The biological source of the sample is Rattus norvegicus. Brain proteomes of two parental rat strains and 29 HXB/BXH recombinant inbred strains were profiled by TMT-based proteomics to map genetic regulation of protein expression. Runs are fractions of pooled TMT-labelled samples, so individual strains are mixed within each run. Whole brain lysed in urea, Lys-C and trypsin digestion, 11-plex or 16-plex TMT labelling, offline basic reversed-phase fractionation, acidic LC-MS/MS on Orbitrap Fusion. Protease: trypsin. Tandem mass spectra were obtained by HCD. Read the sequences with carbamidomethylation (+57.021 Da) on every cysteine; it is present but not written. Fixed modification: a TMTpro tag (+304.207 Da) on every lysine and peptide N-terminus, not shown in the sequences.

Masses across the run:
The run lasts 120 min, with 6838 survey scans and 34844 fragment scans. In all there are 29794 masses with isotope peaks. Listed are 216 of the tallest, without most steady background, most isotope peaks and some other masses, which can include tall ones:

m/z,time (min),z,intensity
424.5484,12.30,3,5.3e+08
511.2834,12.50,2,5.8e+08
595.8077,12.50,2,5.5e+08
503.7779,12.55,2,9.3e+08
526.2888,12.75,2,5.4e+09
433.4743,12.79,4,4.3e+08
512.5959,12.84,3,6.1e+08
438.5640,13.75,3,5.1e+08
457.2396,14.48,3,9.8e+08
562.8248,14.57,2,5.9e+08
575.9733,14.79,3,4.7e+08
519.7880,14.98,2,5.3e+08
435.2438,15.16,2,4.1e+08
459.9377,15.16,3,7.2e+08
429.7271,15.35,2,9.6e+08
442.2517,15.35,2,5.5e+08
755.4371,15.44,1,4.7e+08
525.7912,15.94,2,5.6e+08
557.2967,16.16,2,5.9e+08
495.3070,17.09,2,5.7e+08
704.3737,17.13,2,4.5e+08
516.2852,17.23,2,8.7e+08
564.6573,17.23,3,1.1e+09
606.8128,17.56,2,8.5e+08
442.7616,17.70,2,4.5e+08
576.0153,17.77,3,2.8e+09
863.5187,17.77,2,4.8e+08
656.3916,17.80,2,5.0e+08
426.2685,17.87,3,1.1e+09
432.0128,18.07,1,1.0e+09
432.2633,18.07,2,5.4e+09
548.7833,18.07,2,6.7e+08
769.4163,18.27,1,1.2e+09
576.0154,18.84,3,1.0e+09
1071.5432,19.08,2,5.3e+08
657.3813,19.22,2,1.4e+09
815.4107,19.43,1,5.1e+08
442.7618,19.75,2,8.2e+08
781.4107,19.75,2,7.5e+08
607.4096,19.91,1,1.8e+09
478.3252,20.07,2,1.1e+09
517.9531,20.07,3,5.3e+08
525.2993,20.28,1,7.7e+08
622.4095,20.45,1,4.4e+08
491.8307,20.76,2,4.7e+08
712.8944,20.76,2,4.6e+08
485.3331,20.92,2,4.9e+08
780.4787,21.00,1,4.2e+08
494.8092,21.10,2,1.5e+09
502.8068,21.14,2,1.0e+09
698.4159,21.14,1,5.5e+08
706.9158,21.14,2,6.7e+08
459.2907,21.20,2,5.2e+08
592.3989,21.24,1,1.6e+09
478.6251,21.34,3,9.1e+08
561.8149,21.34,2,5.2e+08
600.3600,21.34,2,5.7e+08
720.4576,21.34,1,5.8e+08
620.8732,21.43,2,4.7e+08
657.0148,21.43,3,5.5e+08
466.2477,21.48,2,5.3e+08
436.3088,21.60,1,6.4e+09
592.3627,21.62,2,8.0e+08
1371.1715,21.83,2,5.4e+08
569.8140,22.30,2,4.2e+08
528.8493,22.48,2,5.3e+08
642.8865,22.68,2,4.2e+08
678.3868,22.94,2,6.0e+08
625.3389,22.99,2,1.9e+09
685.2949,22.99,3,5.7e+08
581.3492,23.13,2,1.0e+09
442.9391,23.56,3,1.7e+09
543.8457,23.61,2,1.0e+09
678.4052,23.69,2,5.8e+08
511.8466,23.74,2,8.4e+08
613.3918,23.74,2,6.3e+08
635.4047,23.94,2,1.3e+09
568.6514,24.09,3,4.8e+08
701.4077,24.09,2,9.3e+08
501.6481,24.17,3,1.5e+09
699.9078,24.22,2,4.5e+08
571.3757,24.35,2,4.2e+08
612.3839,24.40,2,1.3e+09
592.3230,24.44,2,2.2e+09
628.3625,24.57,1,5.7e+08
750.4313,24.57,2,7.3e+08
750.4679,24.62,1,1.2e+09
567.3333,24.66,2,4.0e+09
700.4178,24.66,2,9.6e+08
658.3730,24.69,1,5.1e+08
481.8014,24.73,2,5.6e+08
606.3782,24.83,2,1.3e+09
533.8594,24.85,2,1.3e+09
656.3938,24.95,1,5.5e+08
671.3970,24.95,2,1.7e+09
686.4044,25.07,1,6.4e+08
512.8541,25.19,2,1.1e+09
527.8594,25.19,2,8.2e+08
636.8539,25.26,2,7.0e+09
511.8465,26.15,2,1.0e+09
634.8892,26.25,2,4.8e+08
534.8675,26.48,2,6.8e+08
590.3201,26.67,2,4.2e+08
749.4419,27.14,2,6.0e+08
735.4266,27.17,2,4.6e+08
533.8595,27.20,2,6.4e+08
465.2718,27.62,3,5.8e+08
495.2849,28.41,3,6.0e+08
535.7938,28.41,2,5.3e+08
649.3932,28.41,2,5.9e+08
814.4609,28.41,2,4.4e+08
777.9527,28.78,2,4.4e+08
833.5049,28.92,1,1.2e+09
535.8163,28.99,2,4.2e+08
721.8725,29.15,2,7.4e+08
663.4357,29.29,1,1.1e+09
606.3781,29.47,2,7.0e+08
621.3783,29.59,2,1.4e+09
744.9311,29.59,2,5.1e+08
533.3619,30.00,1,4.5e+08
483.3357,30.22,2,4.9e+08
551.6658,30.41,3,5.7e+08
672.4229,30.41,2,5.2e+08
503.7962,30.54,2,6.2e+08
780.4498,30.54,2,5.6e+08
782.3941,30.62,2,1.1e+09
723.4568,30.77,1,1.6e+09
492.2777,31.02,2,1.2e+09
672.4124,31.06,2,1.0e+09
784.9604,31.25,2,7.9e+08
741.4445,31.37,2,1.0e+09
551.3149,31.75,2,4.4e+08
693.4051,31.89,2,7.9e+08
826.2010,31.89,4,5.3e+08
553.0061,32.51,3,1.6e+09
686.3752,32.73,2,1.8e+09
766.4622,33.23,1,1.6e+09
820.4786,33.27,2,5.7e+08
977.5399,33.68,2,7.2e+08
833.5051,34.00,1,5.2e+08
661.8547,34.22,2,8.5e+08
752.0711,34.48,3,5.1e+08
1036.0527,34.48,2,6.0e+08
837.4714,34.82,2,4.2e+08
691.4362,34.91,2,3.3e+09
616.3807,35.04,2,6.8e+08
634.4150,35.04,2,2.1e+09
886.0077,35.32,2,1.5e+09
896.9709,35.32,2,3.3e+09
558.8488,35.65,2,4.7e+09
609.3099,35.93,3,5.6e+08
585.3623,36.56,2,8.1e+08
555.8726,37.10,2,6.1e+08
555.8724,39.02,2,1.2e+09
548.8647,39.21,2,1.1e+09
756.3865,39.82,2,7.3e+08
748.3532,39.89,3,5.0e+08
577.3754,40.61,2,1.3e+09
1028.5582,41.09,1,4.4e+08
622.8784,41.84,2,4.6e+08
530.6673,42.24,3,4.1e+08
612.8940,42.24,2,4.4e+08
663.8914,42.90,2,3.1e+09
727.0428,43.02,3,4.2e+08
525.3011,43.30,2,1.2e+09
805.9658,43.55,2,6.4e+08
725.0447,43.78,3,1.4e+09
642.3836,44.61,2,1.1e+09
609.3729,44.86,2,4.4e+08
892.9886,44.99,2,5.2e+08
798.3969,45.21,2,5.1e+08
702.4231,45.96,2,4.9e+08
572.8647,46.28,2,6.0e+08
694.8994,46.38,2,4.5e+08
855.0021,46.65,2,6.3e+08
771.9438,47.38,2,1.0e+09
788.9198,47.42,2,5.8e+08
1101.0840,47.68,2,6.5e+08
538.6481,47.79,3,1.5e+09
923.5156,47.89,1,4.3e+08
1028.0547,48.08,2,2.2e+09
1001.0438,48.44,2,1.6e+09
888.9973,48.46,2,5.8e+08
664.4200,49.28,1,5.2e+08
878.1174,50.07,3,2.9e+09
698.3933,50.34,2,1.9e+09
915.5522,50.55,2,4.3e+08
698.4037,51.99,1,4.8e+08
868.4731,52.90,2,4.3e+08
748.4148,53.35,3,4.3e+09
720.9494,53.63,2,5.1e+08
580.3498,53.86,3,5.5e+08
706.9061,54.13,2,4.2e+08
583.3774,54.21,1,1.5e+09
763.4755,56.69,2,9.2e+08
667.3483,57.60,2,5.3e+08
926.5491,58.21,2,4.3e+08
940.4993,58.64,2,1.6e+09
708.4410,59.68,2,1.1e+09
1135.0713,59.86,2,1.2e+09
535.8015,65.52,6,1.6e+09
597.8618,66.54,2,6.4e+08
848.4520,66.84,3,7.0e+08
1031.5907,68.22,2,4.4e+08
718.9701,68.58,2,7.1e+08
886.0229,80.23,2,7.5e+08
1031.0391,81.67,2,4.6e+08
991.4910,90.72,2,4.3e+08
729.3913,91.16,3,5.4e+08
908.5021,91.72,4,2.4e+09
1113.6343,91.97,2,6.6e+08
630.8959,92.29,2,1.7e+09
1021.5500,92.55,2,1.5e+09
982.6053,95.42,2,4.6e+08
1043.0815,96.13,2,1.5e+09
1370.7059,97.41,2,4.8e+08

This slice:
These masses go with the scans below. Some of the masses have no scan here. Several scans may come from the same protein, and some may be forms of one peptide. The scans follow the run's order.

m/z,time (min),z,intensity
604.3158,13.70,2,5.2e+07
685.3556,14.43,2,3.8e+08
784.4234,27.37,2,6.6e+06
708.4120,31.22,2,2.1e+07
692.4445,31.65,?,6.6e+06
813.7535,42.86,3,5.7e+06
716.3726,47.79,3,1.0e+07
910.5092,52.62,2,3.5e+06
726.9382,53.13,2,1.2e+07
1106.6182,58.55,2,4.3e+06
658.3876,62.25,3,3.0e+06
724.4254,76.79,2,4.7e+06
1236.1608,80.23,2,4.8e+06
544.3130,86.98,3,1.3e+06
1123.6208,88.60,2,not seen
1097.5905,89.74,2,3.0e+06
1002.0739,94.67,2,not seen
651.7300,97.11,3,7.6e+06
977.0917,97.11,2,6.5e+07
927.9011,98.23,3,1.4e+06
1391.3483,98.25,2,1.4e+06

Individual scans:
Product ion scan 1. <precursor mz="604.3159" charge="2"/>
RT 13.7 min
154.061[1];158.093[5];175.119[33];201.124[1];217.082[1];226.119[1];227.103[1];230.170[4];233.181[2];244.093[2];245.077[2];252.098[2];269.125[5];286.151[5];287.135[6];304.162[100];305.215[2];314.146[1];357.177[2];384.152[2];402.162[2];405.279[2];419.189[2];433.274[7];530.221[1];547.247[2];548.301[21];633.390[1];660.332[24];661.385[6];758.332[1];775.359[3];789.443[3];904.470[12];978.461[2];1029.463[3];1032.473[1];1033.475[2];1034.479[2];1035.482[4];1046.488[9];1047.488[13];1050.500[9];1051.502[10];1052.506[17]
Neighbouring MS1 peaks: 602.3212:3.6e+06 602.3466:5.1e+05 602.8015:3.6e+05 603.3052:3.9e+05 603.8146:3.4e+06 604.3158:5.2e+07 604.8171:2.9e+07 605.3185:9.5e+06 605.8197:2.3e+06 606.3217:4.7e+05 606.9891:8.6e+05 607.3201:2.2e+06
Best hit: QDLQDER (confidence 99%)
Marked peaks:
| m/z | ion |
|---|---|
| 158.09 | y1-NH3 |
| 175.12 | y1 |
| 217.08 | int DE-CO |
| 244.09 | int QD |
| 245.08 | int DE |
| 286.15 | y2-H2O |
| 287.14 | y2-NH3 |
| 304.16 | y2 |
| 305.22 | cleaved tag |
| 357.18 | int DLQ |
| 402.16 | y3-NH3 |
| 405.28 | a1 |
| 419.19 | y3 |
| 433.27 | b1 |
| 530.22 | y4-NH3 |
| 547.25 | y4 |
| 548.30 | b2 |
| 633.39 | a3 |
| 660.33 | y5 |
| 661.39 | b3 |
| 758.33 | y6-NH3 |
| 775.36 | y6 |
| 789.44 | b4 |
| 904.47 | b5 |

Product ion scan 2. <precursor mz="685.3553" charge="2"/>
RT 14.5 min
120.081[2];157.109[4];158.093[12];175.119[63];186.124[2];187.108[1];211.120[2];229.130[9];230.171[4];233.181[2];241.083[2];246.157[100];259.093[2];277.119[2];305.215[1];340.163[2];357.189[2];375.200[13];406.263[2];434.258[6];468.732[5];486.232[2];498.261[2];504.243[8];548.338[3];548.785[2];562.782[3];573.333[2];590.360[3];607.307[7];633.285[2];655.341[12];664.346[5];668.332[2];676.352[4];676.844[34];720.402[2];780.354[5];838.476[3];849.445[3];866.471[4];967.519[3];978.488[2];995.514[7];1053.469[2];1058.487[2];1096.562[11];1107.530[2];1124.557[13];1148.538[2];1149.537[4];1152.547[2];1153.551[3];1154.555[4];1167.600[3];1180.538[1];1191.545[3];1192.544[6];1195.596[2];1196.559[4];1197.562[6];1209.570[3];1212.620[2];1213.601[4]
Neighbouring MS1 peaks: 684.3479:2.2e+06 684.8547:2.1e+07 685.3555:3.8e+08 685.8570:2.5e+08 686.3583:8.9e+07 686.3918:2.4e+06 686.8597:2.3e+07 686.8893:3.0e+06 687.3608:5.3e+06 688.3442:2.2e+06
Best hit: ERFEEEAR (confidence 99%)
Marked peaks:
| m/z | ion |
|---|---|
| 120.08 | imm(F) |
| 157.11 | y1-H2O |
| 158.09 | y1-NH3 |
| 175.12 | y1 |
| 229.13 | y2-NH3 |
| 241.08 | int EE-H2O |
| 246.16 | y2 |
| 259.09 | int EE |
| 277.12 | int FE |
| 305.22 | cleaved tag |
| 357.19 | y3-H2O |
| 375.20 | y3 |
| 406.26 | a1 |
| 434.26 | b1 |
| 468.73 | y7++ |
| 486.23 | y4-H2O |
| 498.26 | b5++ |
| 504.24 | y4 |
| 562.78 | b6++ |
| 573.33 | b2-NH3 |
| 590.36 | b2 |
| 633.29 | y5 |
| 676.35 | parent-H2O++ |
| 676.84 | parent-NH3++ |
| 720.40 | b3-NH3 |
| 780.35 | y6 |
| 838.48 | a4 |
| 849.45 | b4-NH3 |
| 866.47 | b4 |
| 967.52 | a5 |
| 978.49 | b5-NH3 |
| 995.51 | b5 |
| 1096.56 | a6 |
| 1107.53 | b6-NH3 |
| 1124.56 | b6 |
| 1167.60 | a7 |
| 1195.60 | b7 |

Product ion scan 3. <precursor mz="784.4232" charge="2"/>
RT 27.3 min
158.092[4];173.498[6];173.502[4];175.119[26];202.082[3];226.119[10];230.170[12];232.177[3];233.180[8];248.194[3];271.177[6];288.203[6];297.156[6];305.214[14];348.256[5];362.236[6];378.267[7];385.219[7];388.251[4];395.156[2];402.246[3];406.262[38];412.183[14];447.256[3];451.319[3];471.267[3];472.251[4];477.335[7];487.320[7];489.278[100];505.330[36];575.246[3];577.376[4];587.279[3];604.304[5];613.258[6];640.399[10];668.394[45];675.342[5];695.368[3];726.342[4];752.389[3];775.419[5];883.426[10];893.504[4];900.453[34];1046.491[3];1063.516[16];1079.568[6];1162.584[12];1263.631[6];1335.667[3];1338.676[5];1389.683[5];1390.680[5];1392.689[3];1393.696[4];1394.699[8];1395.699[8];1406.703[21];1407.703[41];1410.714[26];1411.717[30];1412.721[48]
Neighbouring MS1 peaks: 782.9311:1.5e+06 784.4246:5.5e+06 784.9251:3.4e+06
Best hit: TVYPQADSNLR (confidence 99%)
Marked peaks:
| m/z | ion |
|---|---|
| 158.09 | y1-NH3 |
| 175.12 | y1 |
| 202.08 | int SN |
| 226.12 | int PQ |
| 271.18 | y2-NH3 |
| 288.20 | y2 |
| 297.16 | int PQA |
| 305.21 | cleaved tag |
| 378.27 | a1 |
| 385.22 | y3-NH3 |
| 402.25 | y3 |
| 406.26 | b1 |
| 412.18 | int PQAD |
| 471.27 | y4-H2O |
| 472.25 | y4-NH3 |
| 477.34 | a2 |
| 487.32 | b2-H2O |
| 489.28 | y4 |
| 505.33 | b2 |
| 587.28 | y5-NH3 |
| 604.30 | y5 |
| 613.26 | int PQADSN |
| 640.40 | a3 |
| 668.39 | b3 |
| 675.34 | y6 |
| 775.42 | parent-H2O++ |
| 883.43 | y8-NH3 |
| 893.50 | b5 |
| 900.45 | y8 |
| 1046.49 | y9-NH3 |
| 1063.52 | y9 |
| 1079.57 | b7 |
| 1162.58 | y10 |

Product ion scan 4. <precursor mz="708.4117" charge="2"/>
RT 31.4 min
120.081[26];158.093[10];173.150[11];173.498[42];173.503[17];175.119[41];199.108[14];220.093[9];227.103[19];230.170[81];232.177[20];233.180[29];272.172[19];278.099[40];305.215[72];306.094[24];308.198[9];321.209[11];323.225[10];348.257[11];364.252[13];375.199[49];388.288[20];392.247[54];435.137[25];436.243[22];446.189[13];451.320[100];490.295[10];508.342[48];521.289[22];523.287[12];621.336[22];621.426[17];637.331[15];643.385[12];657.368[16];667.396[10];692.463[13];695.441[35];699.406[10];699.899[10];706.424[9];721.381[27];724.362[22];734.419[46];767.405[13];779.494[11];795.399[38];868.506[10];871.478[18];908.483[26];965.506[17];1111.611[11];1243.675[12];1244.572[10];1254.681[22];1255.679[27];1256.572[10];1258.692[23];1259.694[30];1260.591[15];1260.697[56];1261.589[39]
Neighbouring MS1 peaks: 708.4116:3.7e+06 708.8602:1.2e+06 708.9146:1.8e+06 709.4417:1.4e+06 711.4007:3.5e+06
Best hit: SMNSALGK (confidence 99%)
Marked peaks:
| m/z | ion |
|---|---|
| 305.22 | cleaved tag |
| 364.25 | a1 |
| 392.25 | b1 |
| 451.32 | y1 |
| 508.34 | y2 |
| 523.29 | b2 |
| 621.43 | y3 |
| 637.33 | b3 |
| 692.46 | y4 |
| 699.41 | parent-H2O++ |
| 699.90 | parent-NH3++ |
| 724.36 | b4 |
| 767.41 | a5 |
| 779.49 | y5 |
| 795.40 | b5 |
| 908.48 | b6 |
| 965.51 | b7 |

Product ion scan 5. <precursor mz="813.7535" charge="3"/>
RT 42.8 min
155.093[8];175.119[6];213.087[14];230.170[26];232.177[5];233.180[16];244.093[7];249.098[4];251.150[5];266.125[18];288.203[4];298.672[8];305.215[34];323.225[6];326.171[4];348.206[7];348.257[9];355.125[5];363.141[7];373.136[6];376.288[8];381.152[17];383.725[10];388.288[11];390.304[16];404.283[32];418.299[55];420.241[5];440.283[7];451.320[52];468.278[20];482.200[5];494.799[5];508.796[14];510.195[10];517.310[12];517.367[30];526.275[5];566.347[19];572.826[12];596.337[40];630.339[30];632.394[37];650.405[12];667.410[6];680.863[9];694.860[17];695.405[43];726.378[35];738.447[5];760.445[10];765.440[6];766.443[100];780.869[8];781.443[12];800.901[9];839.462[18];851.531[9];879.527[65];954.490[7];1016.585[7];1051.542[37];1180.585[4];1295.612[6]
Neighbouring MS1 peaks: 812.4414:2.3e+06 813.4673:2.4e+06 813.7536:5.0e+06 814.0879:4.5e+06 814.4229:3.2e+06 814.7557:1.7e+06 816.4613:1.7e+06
Best hit: YQVAIHQDEPDICDK (confidence 99%)
Marked peaks:
| m/z | ion |
|---|---|
| 213.09 | int PD |
| 244.09 | int QD |
| 251.15 | int IH |
| 266.13 | int HQ |
| 305.22 | cleaved tag |
| 326.17 | int PDI |
| 355.13 | int QDE-H2O |
| 373.14 | int QDE |
| 381.15 | int HQD |
| 440.28 | a1 |
| 451.32 | y1 |
| 468.28 | b1 |
| 508.80 | b6++ |
| 510.20 | int HQDE |
| 526.28 | y6++ |
| 566.35 | y2 |
| 572.83 | b7++ |
| 596.34 | b2 |
| 630.34 | b8++ |
| 667.41 | a3 |
| 694.86 | b9++ |
| 695.41 | b3 |
| 726.38 | y3 |
| 738.45 | a4 |
| 766.44 | b4 |
| 780.87 | y10++ |
| 800.90 | b11++ |
| 839.46 | y4 |
| 851.53 | a5 |
| 879.53 | b5 |
| 954.49 | y5 |
| 1016.59 | b6 |
| 1051.54 | y6 |
| 1180.59 | y7 |
| 1295.61 | y8 |

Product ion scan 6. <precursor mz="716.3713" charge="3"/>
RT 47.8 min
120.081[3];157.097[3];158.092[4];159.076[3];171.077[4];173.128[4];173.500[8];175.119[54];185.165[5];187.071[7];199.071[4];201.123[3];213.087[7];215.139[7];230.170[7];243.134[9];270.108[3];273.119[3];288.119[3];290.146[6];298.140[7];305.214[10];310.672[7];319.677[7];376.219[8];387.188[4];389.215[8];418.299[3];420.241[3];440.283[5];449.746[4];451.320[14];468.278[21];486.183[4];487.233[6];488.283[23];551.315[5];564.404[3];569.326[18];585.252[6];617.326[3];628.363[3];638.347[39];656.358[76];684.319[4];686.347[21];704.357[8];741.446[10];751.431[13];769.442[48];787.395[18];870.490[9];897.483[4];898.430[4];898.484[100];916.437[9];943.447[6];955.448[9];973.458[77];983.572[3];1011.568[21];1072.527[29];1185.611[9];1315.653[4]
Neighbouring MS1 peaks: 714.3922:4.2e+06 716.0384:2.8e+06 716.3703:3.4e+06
Best hit: YTSIELVGEM(ox)SEVVDR (confidence 90%)
Marked peaks:
| m/z | ion |
|---|---|
| 157.10 | int VG |
| 158.09 | y1-NH3 |
| 159.08 | int GE-CO |
| 173.13 | int SI-CO |
| 175.12 | y1 |
| 187.07 | int GE |
| 201.12 | int SI |
| 215.14 | int IE-CO |
| 243.13 | int IE |
| 273.12 | y2-NH3 |
| 290.15 | y2 |
| 305.21 | cleaved tag |
| 389.22 | y3 |
| 440.28 | a1 |
| 468.28 | b1 |
| 488.28 | y4 |
| 551.32 | b2-H2O |
| 569.33 | b2 |
| 617.33 | y5 |
| 628.36 | a3 |
| 638.35 | b3-H2O |
| 656.36 | b3 |
| 686.35 | y6-H2O |
| 704.36 | y6 |
| 741.45 | a4 |
| 751.43 | b4-H2O |
| 769.44 | b4 |
| 787.40 | y7-CH4SO |
| 870.49 | a5 |
| 898.48 | b5 |
| 916.44 | y8-CH4SO |
| 973.46 | y9-CH4SO |
| 983.57 | a6 |
| 1011.57 | b6 |
| 1072.53 | y10-CH4SO |
| 1185.61 | y11-CH4SO |

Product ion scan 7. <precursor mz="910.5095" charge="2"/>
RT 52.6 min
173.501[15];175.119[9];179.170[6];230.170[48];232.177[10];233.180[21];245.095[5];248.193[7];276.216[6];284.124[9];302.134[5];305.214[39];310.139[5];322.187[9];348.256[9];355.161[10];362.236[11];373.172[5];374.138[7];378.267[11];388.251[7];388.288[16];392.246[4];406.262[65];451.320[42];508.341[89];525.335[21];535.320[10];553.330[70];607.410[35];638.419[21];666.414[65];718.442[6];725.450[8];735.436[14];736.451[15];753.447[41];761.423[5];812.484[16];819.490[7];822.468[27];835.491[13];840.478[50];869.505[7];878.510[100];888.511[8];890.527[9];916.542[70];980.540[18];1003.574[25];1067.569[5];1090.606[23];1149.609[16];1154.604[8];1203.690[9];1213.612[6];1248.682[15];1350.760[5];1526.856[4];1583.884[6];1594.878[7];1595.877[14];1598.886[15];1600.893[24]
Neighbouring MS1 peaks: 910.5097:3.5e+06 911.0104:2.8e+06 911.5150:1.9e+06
Best hit: TFLSSPM(ox)EVGK (confidence 99%)
Marked peaks:
| m/z | ion |
|---|---|
| 245.10 | int PM(ox) |
| 305.21 | cleaved tag |
| 374.14 | int PM(ox)E |
| 378.27 | a1 |
| 406.26 | b1 |
| 451.32 | y1 |
| 508.34 | y2 |
| 525.34 | a2 |
| 535.32 | b2-H2O |
| 553.33 | b2 |
| 607.41 | y3 |
| 638.42 | a3 |
| 666.41 | b3 |
| 718.44 | y4-H2O |
| 725.45 | a4 |
| 735.44 | b4-H2O |
| 736.45 | y4 |
| 753.45 | b4 |
| 812.48 | a5 |
| 819.49 | y5-CH4SO |
| 822.47 | b5-H2O |
| 840.48 | b5 |
| 878.51 | parent-CH4SO++ |
| 916.54 | y6-CH4SO |
| 980.54 | y6 |
| 1003.57 | y7-CH4SO |
| 1067.57 | y7 |
| 1090.61 | y8-CH4SO |
| 1149.61 | b8-CH4SO |
| 1154.60 | y8 |
| 1203.69 | y9-CH4SO |
| 1213.61 | b8 |
| 1248.68 | b9-CH4SO |
| 1350.76 | y10-CH4SO |

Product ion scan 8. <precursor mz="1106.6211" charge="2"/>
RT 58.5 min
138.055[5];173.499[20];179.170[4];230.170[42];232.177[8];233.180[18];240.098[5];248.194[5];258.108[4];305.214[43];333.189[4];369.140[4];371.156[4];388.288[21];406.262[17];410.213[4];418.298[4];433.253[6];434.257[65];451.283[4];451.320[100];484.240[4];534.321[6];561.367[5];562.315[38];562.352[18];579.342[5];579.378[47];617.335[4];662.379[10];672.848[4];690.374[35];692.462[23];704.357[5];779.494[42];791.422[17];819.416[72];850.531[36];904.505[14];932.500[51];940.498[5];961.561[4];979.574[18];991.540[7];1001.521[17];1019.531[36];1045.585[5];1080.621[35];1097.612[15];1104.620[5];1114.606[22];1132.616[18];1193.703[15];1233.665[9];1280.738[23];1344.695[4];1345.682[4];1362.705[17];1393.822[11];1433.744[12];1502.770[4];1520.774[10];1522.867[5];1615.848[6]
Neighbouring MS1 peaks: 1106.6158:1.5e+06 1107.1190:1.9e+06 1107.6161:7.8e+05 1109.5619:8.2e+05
Best hit: EQQELSLTEASLQK (confidence 99%)
Marked peaks:
| m/z | ion |
|---|---|
| 240.10 | int QE-H2O |
| 258.11 | int QE |
| 305.21 | cleaved tag |
| 406.26 | a1 |
| 434.26 | b1 |
| 451.32 | y1 |
| 534.32 | a2 |
| 561.37 | y2-H2O |
| 562.32 | b2 |
| 562.35 | y2-NH3 |
| 579.38 | y2 |
| 662.38 | a3 |
| 690.37 | b3 |
| 692.46 | y3 |
| 779.49 | y4 |
| 791.42 | a4 |
| 819.42 | b4 |
| 850.53 | y5 |
| 904.51 | a5 |
| 932.50 | b5 |
| 961.56 | y6-H2O |
| 979.57 | y6 |
| 991.54 | a6 |
| 1001.52 | b6-H2O |
| 1019.53 | b6 |
| 1080.62 | y7 |
| 1097.61 | parent-H2O++ |
| 1104.62 | a7 |
| 1114.61 | b7-H2O |
| 1132.62 | b7 |
| 1193.70 | y8 |
| 1233.67 | b8 |
| 1280.74 | y9 |
| 1344.70 | b9-H2O |
| 1345.68 | b9-NH3 |
| 1362.71 | b9 |
| 1393.82 | y10 |
| 1433.74 | b10 |
| 1502.77 | b11-H2O |
| 1520.77 | b11 |
| 1522.87 | y11 |
| 1615.85 | b12-H2O |

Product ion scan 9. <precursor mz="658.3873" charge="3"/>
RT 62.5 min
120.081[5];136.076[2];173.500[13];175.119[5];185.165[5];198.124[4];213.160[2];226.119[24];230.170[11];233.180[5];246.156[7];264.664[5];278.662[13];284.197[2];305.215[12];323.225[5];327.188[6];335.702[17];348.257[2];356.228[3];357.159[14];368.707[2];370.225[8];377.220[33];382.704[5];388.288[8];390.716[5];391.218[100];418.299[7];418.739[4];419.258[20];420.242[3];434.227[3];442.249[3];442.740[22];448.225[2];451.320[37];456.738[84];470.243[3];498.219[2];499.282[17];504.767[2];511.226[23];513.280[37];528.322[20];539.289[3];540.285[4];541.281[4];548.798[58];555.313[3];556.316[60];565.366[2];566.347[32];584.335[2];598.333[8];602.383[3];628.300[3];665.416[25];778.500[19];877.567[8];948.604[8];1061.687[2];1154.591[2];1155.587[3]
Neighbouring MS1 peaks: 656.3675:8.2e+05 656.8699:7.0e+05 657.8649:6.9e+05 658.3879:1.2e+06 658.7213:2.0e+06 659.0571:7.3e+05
Best hit: NHPQMIAVLVDK (confidence 99%)
Marked peaks:
| m/z | ion |
|---|---|
| 185.17 | int VL-CO |
| 198.12 | int PQ-CO |
| 213.16 | int VL |
| 226.12 | int PQ |
| 278.66 | b2++ |
| 284.20 | int IAV |
| 305.22 | cleaved tag |
| 327.19 | b3++ |
| 357.16 | int PQM |
| 382.70 | b4-NH3++ |
| 391.22 | b4++ |
| 419.26 | b1 |
| 448.23 | b5-NH3++ |
| 451.32 | y1 |
| 456.74 | b5++ |
| 470.24 | int PQMI |
| 504.77 | b6-NH3++ |
| 513.28 | b6++ |
| 528.32 | a2 |
| 539.29 | b2-NH3 |
| 540.29 | b7-NH3++ |
| 541.28 | int PQMIA |
| 548.80 | b7++ |
| 556.32 | b2 |
| 566.35 | y2 |
| 598.33 | b8++ |
| 665.42 | y3 |
| 778.50 | y4 |
| 877.57 | y5 |
| 948.60 | y6 |
| 1061.69 | y7 |

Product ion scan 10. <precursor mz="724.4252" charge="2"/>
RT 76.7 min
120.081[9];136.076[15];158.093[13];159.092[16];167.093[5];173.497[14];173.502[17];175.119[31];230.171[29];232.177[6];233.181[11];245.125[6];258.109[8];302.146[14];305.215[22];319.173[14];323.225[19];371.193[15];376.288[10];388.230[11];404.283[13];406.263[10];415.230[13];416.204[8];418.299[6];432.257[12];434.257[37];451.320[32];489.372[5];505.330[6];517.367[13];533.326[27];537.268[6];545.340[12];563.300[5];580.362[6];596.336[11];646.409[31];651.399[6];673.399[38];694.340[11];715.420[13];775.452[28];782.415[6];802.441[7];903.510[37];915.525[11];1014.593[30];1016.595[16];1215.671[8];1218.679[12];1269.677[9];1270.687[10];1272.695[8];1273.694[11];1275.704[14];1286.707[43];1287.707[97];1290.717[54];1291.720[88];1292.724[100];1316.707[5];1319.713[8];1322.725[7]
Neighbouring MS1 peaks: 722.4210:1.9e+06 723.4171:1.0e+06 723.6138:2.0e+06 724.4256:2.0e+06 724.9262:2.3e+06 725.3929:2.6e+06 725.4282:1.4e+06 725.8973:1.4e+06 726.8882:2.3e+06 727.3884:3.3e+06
Best hit: EVLEQLIGSR (confidence 99%)
Marked peaks:
| m/z | ion |
|---|---|
| 158.09 | y1-NH3 |
| 175.12 | y1 |
| 245.13 | y2-NH3 |
| 302.15 | y3-NH3 |
| 305.22 | cleaved tag |
| 319.17 | y3 |
| 371.19 | int LEQ |
| 406.26 | a1 |
| 415.23 | y4-NH3 |
| 432.26 | y4 |
| 434.26 | b1 |
| 505.33 | a2 |
| 533.33 | b2 |
| 545.34 | y5 |
| 646.41 | b3 |
| 673.40 | y6 |
| 715.42 | parent-H2O++ |
| 775.45 | b4 |
| 802.44 | y7 |
| 903.51 | b5 |
| 915.53 | y8 |
| 1014.59 | y9 |
| 1016.60 | b6 |

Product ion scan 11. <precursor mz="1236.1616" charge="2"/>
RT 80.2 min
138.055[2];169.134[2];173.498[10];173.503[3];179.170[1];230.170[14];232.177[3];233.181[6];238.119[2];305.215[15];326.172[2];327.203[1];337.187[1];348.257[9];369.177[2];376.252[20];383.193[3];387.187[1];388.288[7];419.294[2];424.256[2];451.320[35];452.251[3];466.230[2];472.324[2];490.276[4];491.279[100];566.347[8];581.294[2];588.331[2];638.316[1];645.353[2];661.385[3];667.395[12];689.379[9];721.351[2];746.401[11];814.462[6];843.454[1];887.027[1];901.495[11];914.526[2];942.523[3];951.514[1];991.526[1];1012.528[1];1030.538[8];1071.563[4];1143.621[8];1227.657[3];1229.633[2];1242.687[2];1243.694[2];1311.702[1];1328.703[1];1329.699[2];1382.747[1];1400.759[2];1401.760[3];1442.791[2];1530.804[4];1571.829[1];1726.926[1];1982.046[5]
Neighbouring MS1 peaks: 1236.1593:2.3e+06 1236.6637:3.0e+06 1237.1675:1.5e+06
Best hit: ADPTGPVEGTVIESFTDK (confidence 99%)
Marked peaks:
| m/z | ion |
|---|---|
| 305.22 | cleaved tag |
| 326.17 | int PVE |
| 348.26 | a1 |
| 376.25 | b1 |
| 383.19 | int GPVE |
| 387.19 | int VEGT |
| 451.32 | y1 |
| 452.25 | int PTGPV |
| 491.28 | b2 |
| 566.35 | y2 |
| 581.29 | int PTGPVE |
| 588.33 | b3 |
| 661.39 | a4 |
| 667.40 | y3 |
| 689.38 | b4 |
| 746.40 | b5 |
| 814.46 | y4 |
| 843.45 | b6 |
| 901.50 | y5 |
| 914.53 | a7 |
| 942.52 | b7 |
| 1012.53 | y6-H2O |
| 1030.54 | y6 |
| 1071.56 | b8 |
| 1143.62 | y7 |
| 1227.66 | parent-NH3++ |
| 1229.63 | b10 |
| 1242.69 | y8 |
| 1243.69 | y8 isotope |
| 1328.70 | b11 |
| 1329.70 | b11 isotope |
| 1382.75 | y10-H2O |
| 1400.76 | y10 |

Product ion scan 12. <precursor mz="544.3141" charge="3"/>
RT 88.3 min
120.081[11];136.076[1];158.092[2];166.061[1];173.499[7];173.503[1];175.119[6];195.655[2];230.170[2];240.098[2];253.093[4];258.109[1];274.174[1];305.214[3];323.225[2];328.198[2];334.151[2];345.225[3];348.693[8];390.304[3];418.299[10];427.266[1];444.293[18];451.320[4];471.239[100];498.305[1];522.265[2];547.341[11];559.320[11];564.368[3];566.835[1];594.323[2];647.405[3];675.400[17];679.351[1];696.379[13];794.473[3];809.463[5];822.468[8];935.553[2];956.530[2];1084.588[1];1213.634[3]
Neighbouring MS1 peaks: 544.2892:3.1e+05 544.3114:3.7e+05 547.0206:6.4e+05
Best hit: IEQFIHDVGLR (confidence 99%)
Marked peaks:
| m/z | ion |
|---|---|
| 120.08 | imm(F) |
| 158.09 | y1-NH3 |
| 175.12 | y1 |
| 240.10 | int EQ-H2O |
| 253.09 | int HD |
| 258.11 | int EQ |
| 305.21 | cleaved tag |
| 328.20 | y3-NH3 |
| 345.23 | y3 |
| 348.69 | y6++ |
| 390.30 | a1 |
| 418.30 | b1 |
| 427.27 | y4-NH3 |
| 444.29 | y4 |
| 547.34 | b2 |
| 559.32 | y5 |
| 594.32 | b7++ |
| 647.41 | a3 |
| 675.40 | b3 |
| 679.35 | y6-NH3 |
| 696.38 | y6 |
| 794.47 | a4 |
| 809.46 | y7 |
| 822.47 | b4 |
| 935.55 | b5 |
| 956.53 | y8 |
| 1084.59 | y9 |
| 1213.63 | y10 |

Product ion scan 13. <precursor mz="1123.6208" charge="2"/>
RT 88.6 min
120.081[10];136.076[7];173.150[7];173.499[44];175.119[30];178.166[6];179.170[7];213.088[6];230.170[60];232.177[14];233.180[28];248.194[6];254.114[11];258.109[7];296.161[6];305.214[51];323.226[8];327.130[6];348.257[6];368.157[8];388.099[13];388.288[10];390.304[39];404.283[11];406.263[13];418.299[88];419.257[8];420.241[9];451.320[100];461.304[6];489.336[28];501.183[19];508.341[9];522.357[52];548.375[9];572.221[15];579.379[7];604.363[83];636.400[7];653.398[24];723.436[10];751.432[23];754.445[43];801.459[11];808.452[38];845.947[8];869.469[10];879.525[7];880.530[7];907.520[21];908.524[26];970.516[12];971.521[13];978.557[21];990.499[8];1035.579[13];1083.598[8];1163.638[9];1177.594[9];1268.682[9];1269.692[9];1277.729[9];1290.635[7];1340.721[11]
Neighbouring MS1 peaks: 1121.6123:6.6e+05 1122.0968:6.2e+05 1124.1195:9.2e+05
Best hit: LADFGVAGQLTDTMAK (confidence 99%)
Marked peaks:
| m/z | ion |
|---|---|
| 120.08 | imm(F) |
| 305.21 | cleaved tag |
| 390.30 | a1 |
| 418.30 | b1 |
| 451.32 | y1 |
| 489.34 | b2 |
| 522.36 | y2 |
| 604.36 | b3 |
| 653.40 | y3 |
| 723.44 | a4 |
| 751.43 | b4 |
| 754.45 | y4 |
| 808.45 | b5 |
| 869.47 | y5 |
| 879.53 | a6 |
| 880.53 | a6 isotope |
| 907.52 | b6 |
| 970.52 | y6 |
| 971.52 | y6 isotope |
| 978.56 | b7 |
| 1035.58 | b8 |
| 1083.60 | y7 |
| 1163.64 | b9 |
| 1268.68 | y9 |
| 1269.69 | y9 isotope |

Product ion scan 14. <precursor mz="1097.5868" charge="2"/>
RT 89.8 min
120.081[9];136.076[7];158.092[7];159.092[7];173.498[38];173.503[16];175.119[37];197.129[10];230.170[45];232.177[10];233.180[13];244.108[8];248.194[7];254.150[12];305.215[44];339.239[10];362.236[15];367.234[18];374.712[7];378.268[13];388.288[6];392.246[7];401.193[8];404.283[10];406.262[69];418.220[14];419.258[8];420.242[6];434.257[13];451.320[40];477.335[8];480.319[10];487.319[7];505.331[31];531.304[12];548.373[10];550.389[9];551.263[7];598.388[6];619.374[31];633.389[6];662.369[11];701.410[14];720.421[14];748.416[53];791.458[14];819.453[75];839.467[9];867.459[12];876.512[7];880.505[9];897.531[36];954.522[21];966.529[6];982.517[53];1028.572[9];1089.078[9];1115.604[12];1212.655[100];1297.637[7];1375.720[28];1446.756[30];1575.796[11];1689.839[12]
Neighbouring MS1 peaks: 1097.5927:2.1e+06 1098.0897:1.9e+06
Best hit: TVNEAYPSMPVGIIGWR (confidence 99%)
Marked peaks:
| m/z | ion |
|---|---|
| 136.08 | imm(Y) |
| 158.09 | y1-NH3 |
| 159.09 | imm(W) |
| 175.12 | y1 |
| 197.13 | int PV |
| 244.11 | int GW |
| 254.15 | int PVG |
| 305.22 | cleaved tag |
| 367.23 | int PVGI |
| 378.27 | a1 |
| 401.19 | y3-NH3 |
| 406.26 | b1 |
| 418.22 | y3 |
| 477.34 | a2 |
| 480.32 | int PVGII |
| 487.32 | b2-H2O |
| 505.33 | b2 |
| 531.30 | y4 |
| 619.37 | b3 |
| 701.41 | y6 |
| 720.42 | a4 |
| 748.42 | b4 |
| 791.46 | a5 |
| 819.45 | b5 |
| 880.51 | y8-NH3 |
| 897.53 | y8 |
| 954.52 | a6 |
| 982.52 | b6 |
| 1028.57 | y9 |
| 1089.08 | parent-NH3++ |
| 1115.60 | y10 |
| 1212.66 | y11 |
| 1297.64 | b9 |
| 1375.72 | y12 |
| 1446.76 | y13 |
| 1575.80 | y14 |
| 1689.84 | y15 |

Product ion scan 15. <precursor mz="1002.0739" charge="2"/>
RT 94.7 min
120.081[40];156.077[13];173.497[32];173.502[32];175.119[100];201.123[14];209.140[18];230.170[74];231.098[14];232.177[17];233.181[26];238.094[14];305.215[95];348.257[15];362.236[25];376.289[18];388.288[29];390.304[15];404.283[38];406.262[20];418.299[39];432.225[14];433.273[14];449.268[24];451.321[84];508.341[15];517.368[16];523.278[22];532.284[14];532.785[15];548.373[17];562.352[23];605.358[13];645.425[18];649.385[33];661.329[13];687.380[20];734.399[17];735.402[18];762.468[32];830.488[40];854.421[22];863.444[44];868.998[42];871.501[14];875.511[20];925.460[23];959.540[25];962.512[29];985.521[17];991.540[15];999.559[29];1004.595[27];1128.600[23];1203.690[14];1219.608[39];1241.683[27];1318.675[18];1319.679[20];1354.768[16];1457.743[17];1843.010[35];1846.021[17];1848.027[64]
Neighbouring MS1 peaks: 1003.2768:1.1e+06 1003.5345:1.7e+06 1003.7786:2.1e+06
Best hit: GSLSLLEQAIALQAER (confidence 99%)
Marked peaks:
| m/z | ion |
|---|---|
| 175.12 | y1 |
| 305.22 | cleaved tag |
| 362.24 | b1 |
| 449.27 | b2 |
| 562.35 | b3 |
| 649.39 | b4 |
| 687.38 | y6 |
| 762.47 | b5 |
| 871.50 | y8 |
| 999.56 | y9 |
| 1004.60 | b7 |
| 1128.60 | y10 |
| 1203.69 | b9 |
| 1241.68 | y11 |
| 1354.77 | y12 |

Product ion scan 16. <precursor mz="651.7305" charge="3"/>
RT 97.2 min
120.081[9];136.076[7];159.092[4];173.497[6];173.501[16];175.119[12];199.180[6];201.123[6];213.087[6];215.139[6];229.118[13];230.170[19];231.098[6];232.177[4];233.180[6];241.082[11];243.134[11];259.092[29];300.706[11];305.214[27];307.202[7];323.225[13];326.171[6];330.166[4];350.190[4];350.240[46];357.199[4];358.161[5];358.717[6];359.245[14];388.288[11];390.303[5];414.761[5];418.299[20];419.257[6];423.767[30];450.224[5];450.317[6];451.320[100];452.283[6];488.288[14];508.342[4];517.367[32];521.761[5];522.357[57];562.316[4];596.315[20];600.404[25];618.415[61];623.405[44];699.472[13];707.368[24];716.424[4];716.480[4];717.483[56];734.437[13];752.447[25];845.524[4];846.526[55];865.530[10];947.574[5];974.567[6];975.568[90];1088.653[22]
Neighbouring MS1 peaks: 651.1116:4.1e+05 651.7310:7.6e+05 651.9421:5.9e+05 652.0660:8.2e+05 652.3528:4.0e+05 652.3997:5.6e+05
Best hit: LVTVEELLETAK (confidence 99%)
Marked peaks:
| m/z | ion |
|---|---|
| 201.12 | int VT |
| 213.09 | int ET-H2O |
| 215.14 | int EL-CO |
| 229.12 | int VE |
| 231.10 | int ET |
| 241.08 | int EE-H2O |
| 243.13 | int EL |
| 259.09 | int EE |
| 305.21 | cleaved tag |
| 330.17 | int TVE |
| 358.16 | int VEE |
| 390.30 | a1 |
| 418.30 | b1 |
| 451.32 | y1 |
| 517.37 | b2 |
| 522.36 | y2 |
| 600.40 | b3-H2O |
| 618.42 | b3 |
| 623.41 | y3 |
| 699.47 | b4-H2O |
| 717.48 | b4 |
| 734.44 | y4-H2O |
| 752.45 | y4 |
| 846.53 | b5 |
| 865.53 | y5 |
| 947.57 | a6 |
| 975.57 | b6 |
| 1088.65 | b7 |

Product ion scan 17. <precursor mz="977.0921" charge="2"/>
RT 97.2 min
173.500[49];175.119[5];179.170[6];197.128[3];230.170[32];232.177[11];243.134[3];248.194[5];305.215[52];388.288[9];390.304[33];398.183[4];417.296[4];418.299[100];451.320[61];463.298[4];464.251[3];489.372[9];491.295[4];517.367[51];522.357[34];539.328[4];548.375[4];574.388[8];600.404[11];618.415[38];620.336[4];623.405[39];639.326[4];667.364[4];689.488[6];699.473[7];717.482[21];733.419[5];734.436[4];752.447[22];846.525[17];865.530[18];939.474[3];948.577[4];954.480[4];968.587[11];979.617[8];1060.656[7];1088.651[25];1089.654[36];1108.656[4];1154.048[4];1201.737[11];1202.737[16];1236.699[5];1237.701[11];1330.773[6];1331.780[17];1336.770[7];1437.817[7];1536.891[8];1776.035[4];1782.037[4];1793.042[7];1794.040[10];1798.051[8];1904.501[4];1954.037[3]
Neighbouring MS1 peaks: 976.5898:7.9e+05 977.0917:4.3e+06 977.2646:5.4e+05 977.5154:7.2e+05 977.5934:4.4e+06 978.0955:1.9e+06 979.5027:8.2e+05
The same neutral mass as scan 16, in a different charge state and at about the same time. The peaks in common include scan 16's b4, b5, b7, y1, y2, y3, y4 and y5.
Best hit: LVTVEELLETAK (confidence 99%)
Marked peaks:
| m/z | ion |
|---|---|
| 243.13 | int EL |
| 305.22 | cleaved tag |
| 390.30 | a1 |
| 418.30 | b1 |
| 451.32 | y1 |
| 489.37 | a2 |
| 517.37 | b2 |
| 522.36 | y2 |
| 600.40 | b3-H2O |
| 618.42 | b3 |
| 623.41 | y3 |
| 689.49 | a4 |
| 699.47 | b4-H2O |
| 717.48 | b4 |
| 734.44 | y4-H2O |
| 752.45 | y4 |
| 846.53 | b5 |
| 865.53 | y5 |
| 968.59 | parent-NH3++ |
| 1060.66 | a7 |
| 1088.65 | b7 |
| 1089.65 | y7-H2O |
| 1201.74 | b8 |
| 1202.74 | b8 isotope |
| 1236.70 | y8 |
| 1330.77 | b9 |

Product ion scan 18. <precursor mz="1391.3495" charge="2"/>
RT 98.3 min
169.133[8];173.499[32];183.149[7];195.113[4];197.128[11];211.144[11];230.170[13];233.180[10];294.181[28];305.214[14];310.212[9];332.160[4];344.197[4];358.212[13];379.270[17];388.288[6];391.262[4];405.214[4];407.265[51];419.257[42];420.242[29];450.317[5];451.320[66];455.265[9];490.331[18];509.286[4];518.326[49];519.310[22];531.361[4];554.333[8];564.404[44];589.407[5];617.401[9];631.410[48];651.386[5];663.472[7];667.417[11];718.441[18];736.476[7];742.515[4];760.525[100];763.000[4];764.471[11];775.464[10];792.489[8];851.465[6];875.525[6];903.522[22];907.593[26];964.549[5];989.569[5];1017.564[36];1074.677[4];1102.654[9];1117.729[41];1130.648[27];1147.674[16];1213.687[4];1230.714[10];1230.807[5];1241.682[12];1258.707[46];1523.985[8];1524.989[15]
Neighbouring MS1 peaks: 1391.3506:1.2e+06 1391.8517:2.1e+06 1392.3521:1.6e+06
Best hit: NVLSGQNLQPPVIPLFPVIK (confidence 99%)
Marked peaks:
| m/z | ion |
|---|---|
| 169.13 | int PV-CO |
| 183.15 | int IP-CO |
| 195.11 | int PP |
| 197.13 | int PV |
| 211.14 | int IP |
| 294.18 | int PPV |
| 305.21 | cleaved tag |
| 310.21 | int PVI |
| 344.20 | int FPV |
| 358.21 | int PLF |
| 391.26 | a1 |
| 407.27 | int PPVI |
| 419.26 | b1 |
| 451.32 | y1 |
| 455.27 | int PLFP |
| 490.33 | a2 |
| 518.33 | b2 |
| 554.33 | int PLFPV |
| 564.40 | y2 |
| 617.40 | int PPVIPL |
| 631.41 | b3 |
| 663.47 | y3 |
| 667.42 | int PVIPLF |
| 718.44 | b4 |
| 742.52 | y4-H2O |
| 760.53 | y4 |
| 775.46 | b5 |
| 875.53 | a6 |
| 903.52 | b6 |
| 907.59 | y5 |
| 989.57 | a7 |
| 1017.56 | b7 |
| 1102.65 | a8 |
| 1117.73 | y7 |
| 1130.65 | b8 |
| 1230.71 | a9 |
| 1230.81 | y8 |
| 1241.68 | b9-NH3 |
| 1258.71 | b9 |
| 1523.99 | y11 |
| 1524.99 | y11 isotope |

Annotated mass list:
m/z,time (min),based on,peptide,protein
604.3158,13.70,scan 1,QDLQDER,Rock2
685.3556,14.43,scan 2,ERFEEEAR,Nefm
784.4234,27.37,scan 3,TVYPQADSNLR,Nup133
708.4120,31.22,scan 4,SMNSALGK,Aimp2
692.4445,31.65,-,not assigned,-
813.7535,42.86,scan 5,YQVAIHQDEPDICDK,Ate1
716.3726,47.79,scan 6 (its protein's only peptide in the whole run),YTSIELVGEM(ox)SEVVDR,Tnpo3 (rests on one peptide)
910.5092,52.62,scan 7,TFLSSPM(ox)EVGK,Rapgef2
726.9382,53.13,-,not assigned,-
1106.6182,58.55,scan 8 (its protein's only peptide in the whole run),EQQELSLTEASLQK,Myo10 (rests on one peptide)
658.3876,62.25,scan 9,NHPQMIAVLVDK,Ncbp1
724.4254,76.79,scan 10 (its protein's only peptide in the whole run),EVLEQLIGSR,Amn1 (rests on one peptide)
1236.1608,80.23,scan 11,ADPTGPVEGTVIESFTDK,Mtif2
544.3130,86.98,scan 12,IEQFIHDVGLR,Pitpnm1
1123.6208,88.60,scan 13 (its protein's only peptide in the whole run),LADFGVAGQLTDTMAK,Stk3 (rests on one peptide)
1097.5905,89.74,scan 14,TVNEAYPSMPVGIIGWR,Mtif2
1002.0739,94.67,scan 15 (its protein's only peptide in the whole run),GSLSLLEQAIALQAER,St18 (rests on one peptide)
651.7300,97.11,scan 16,LVTVEELLETAK,Tcp11l1
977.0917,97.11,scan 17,LVTVEELLETAK,Tcp11l1
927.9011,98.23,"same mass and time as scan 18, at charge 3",NVLSGQNLQPPVIPLFPVIK,Rapgef2
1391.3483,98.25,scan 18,NVLSGQNLQPPVIPLFPVIK,Rapgef2

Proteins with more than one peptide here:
- Scans 7 and 18: 2 peptides of Rap guanine nucleotide exchange factor 2 (Rapgef2, F1M386). These scans cover residues 304-314 and 855-874 of its 1496 residues.
- Scans 11 and 14: 2 peptides of Translation initiation factor IF-2, mitochondrial (Mtif2, A0ABZ3NN93). These scans cover residues 352-369 and 409-425 of its 730 residues.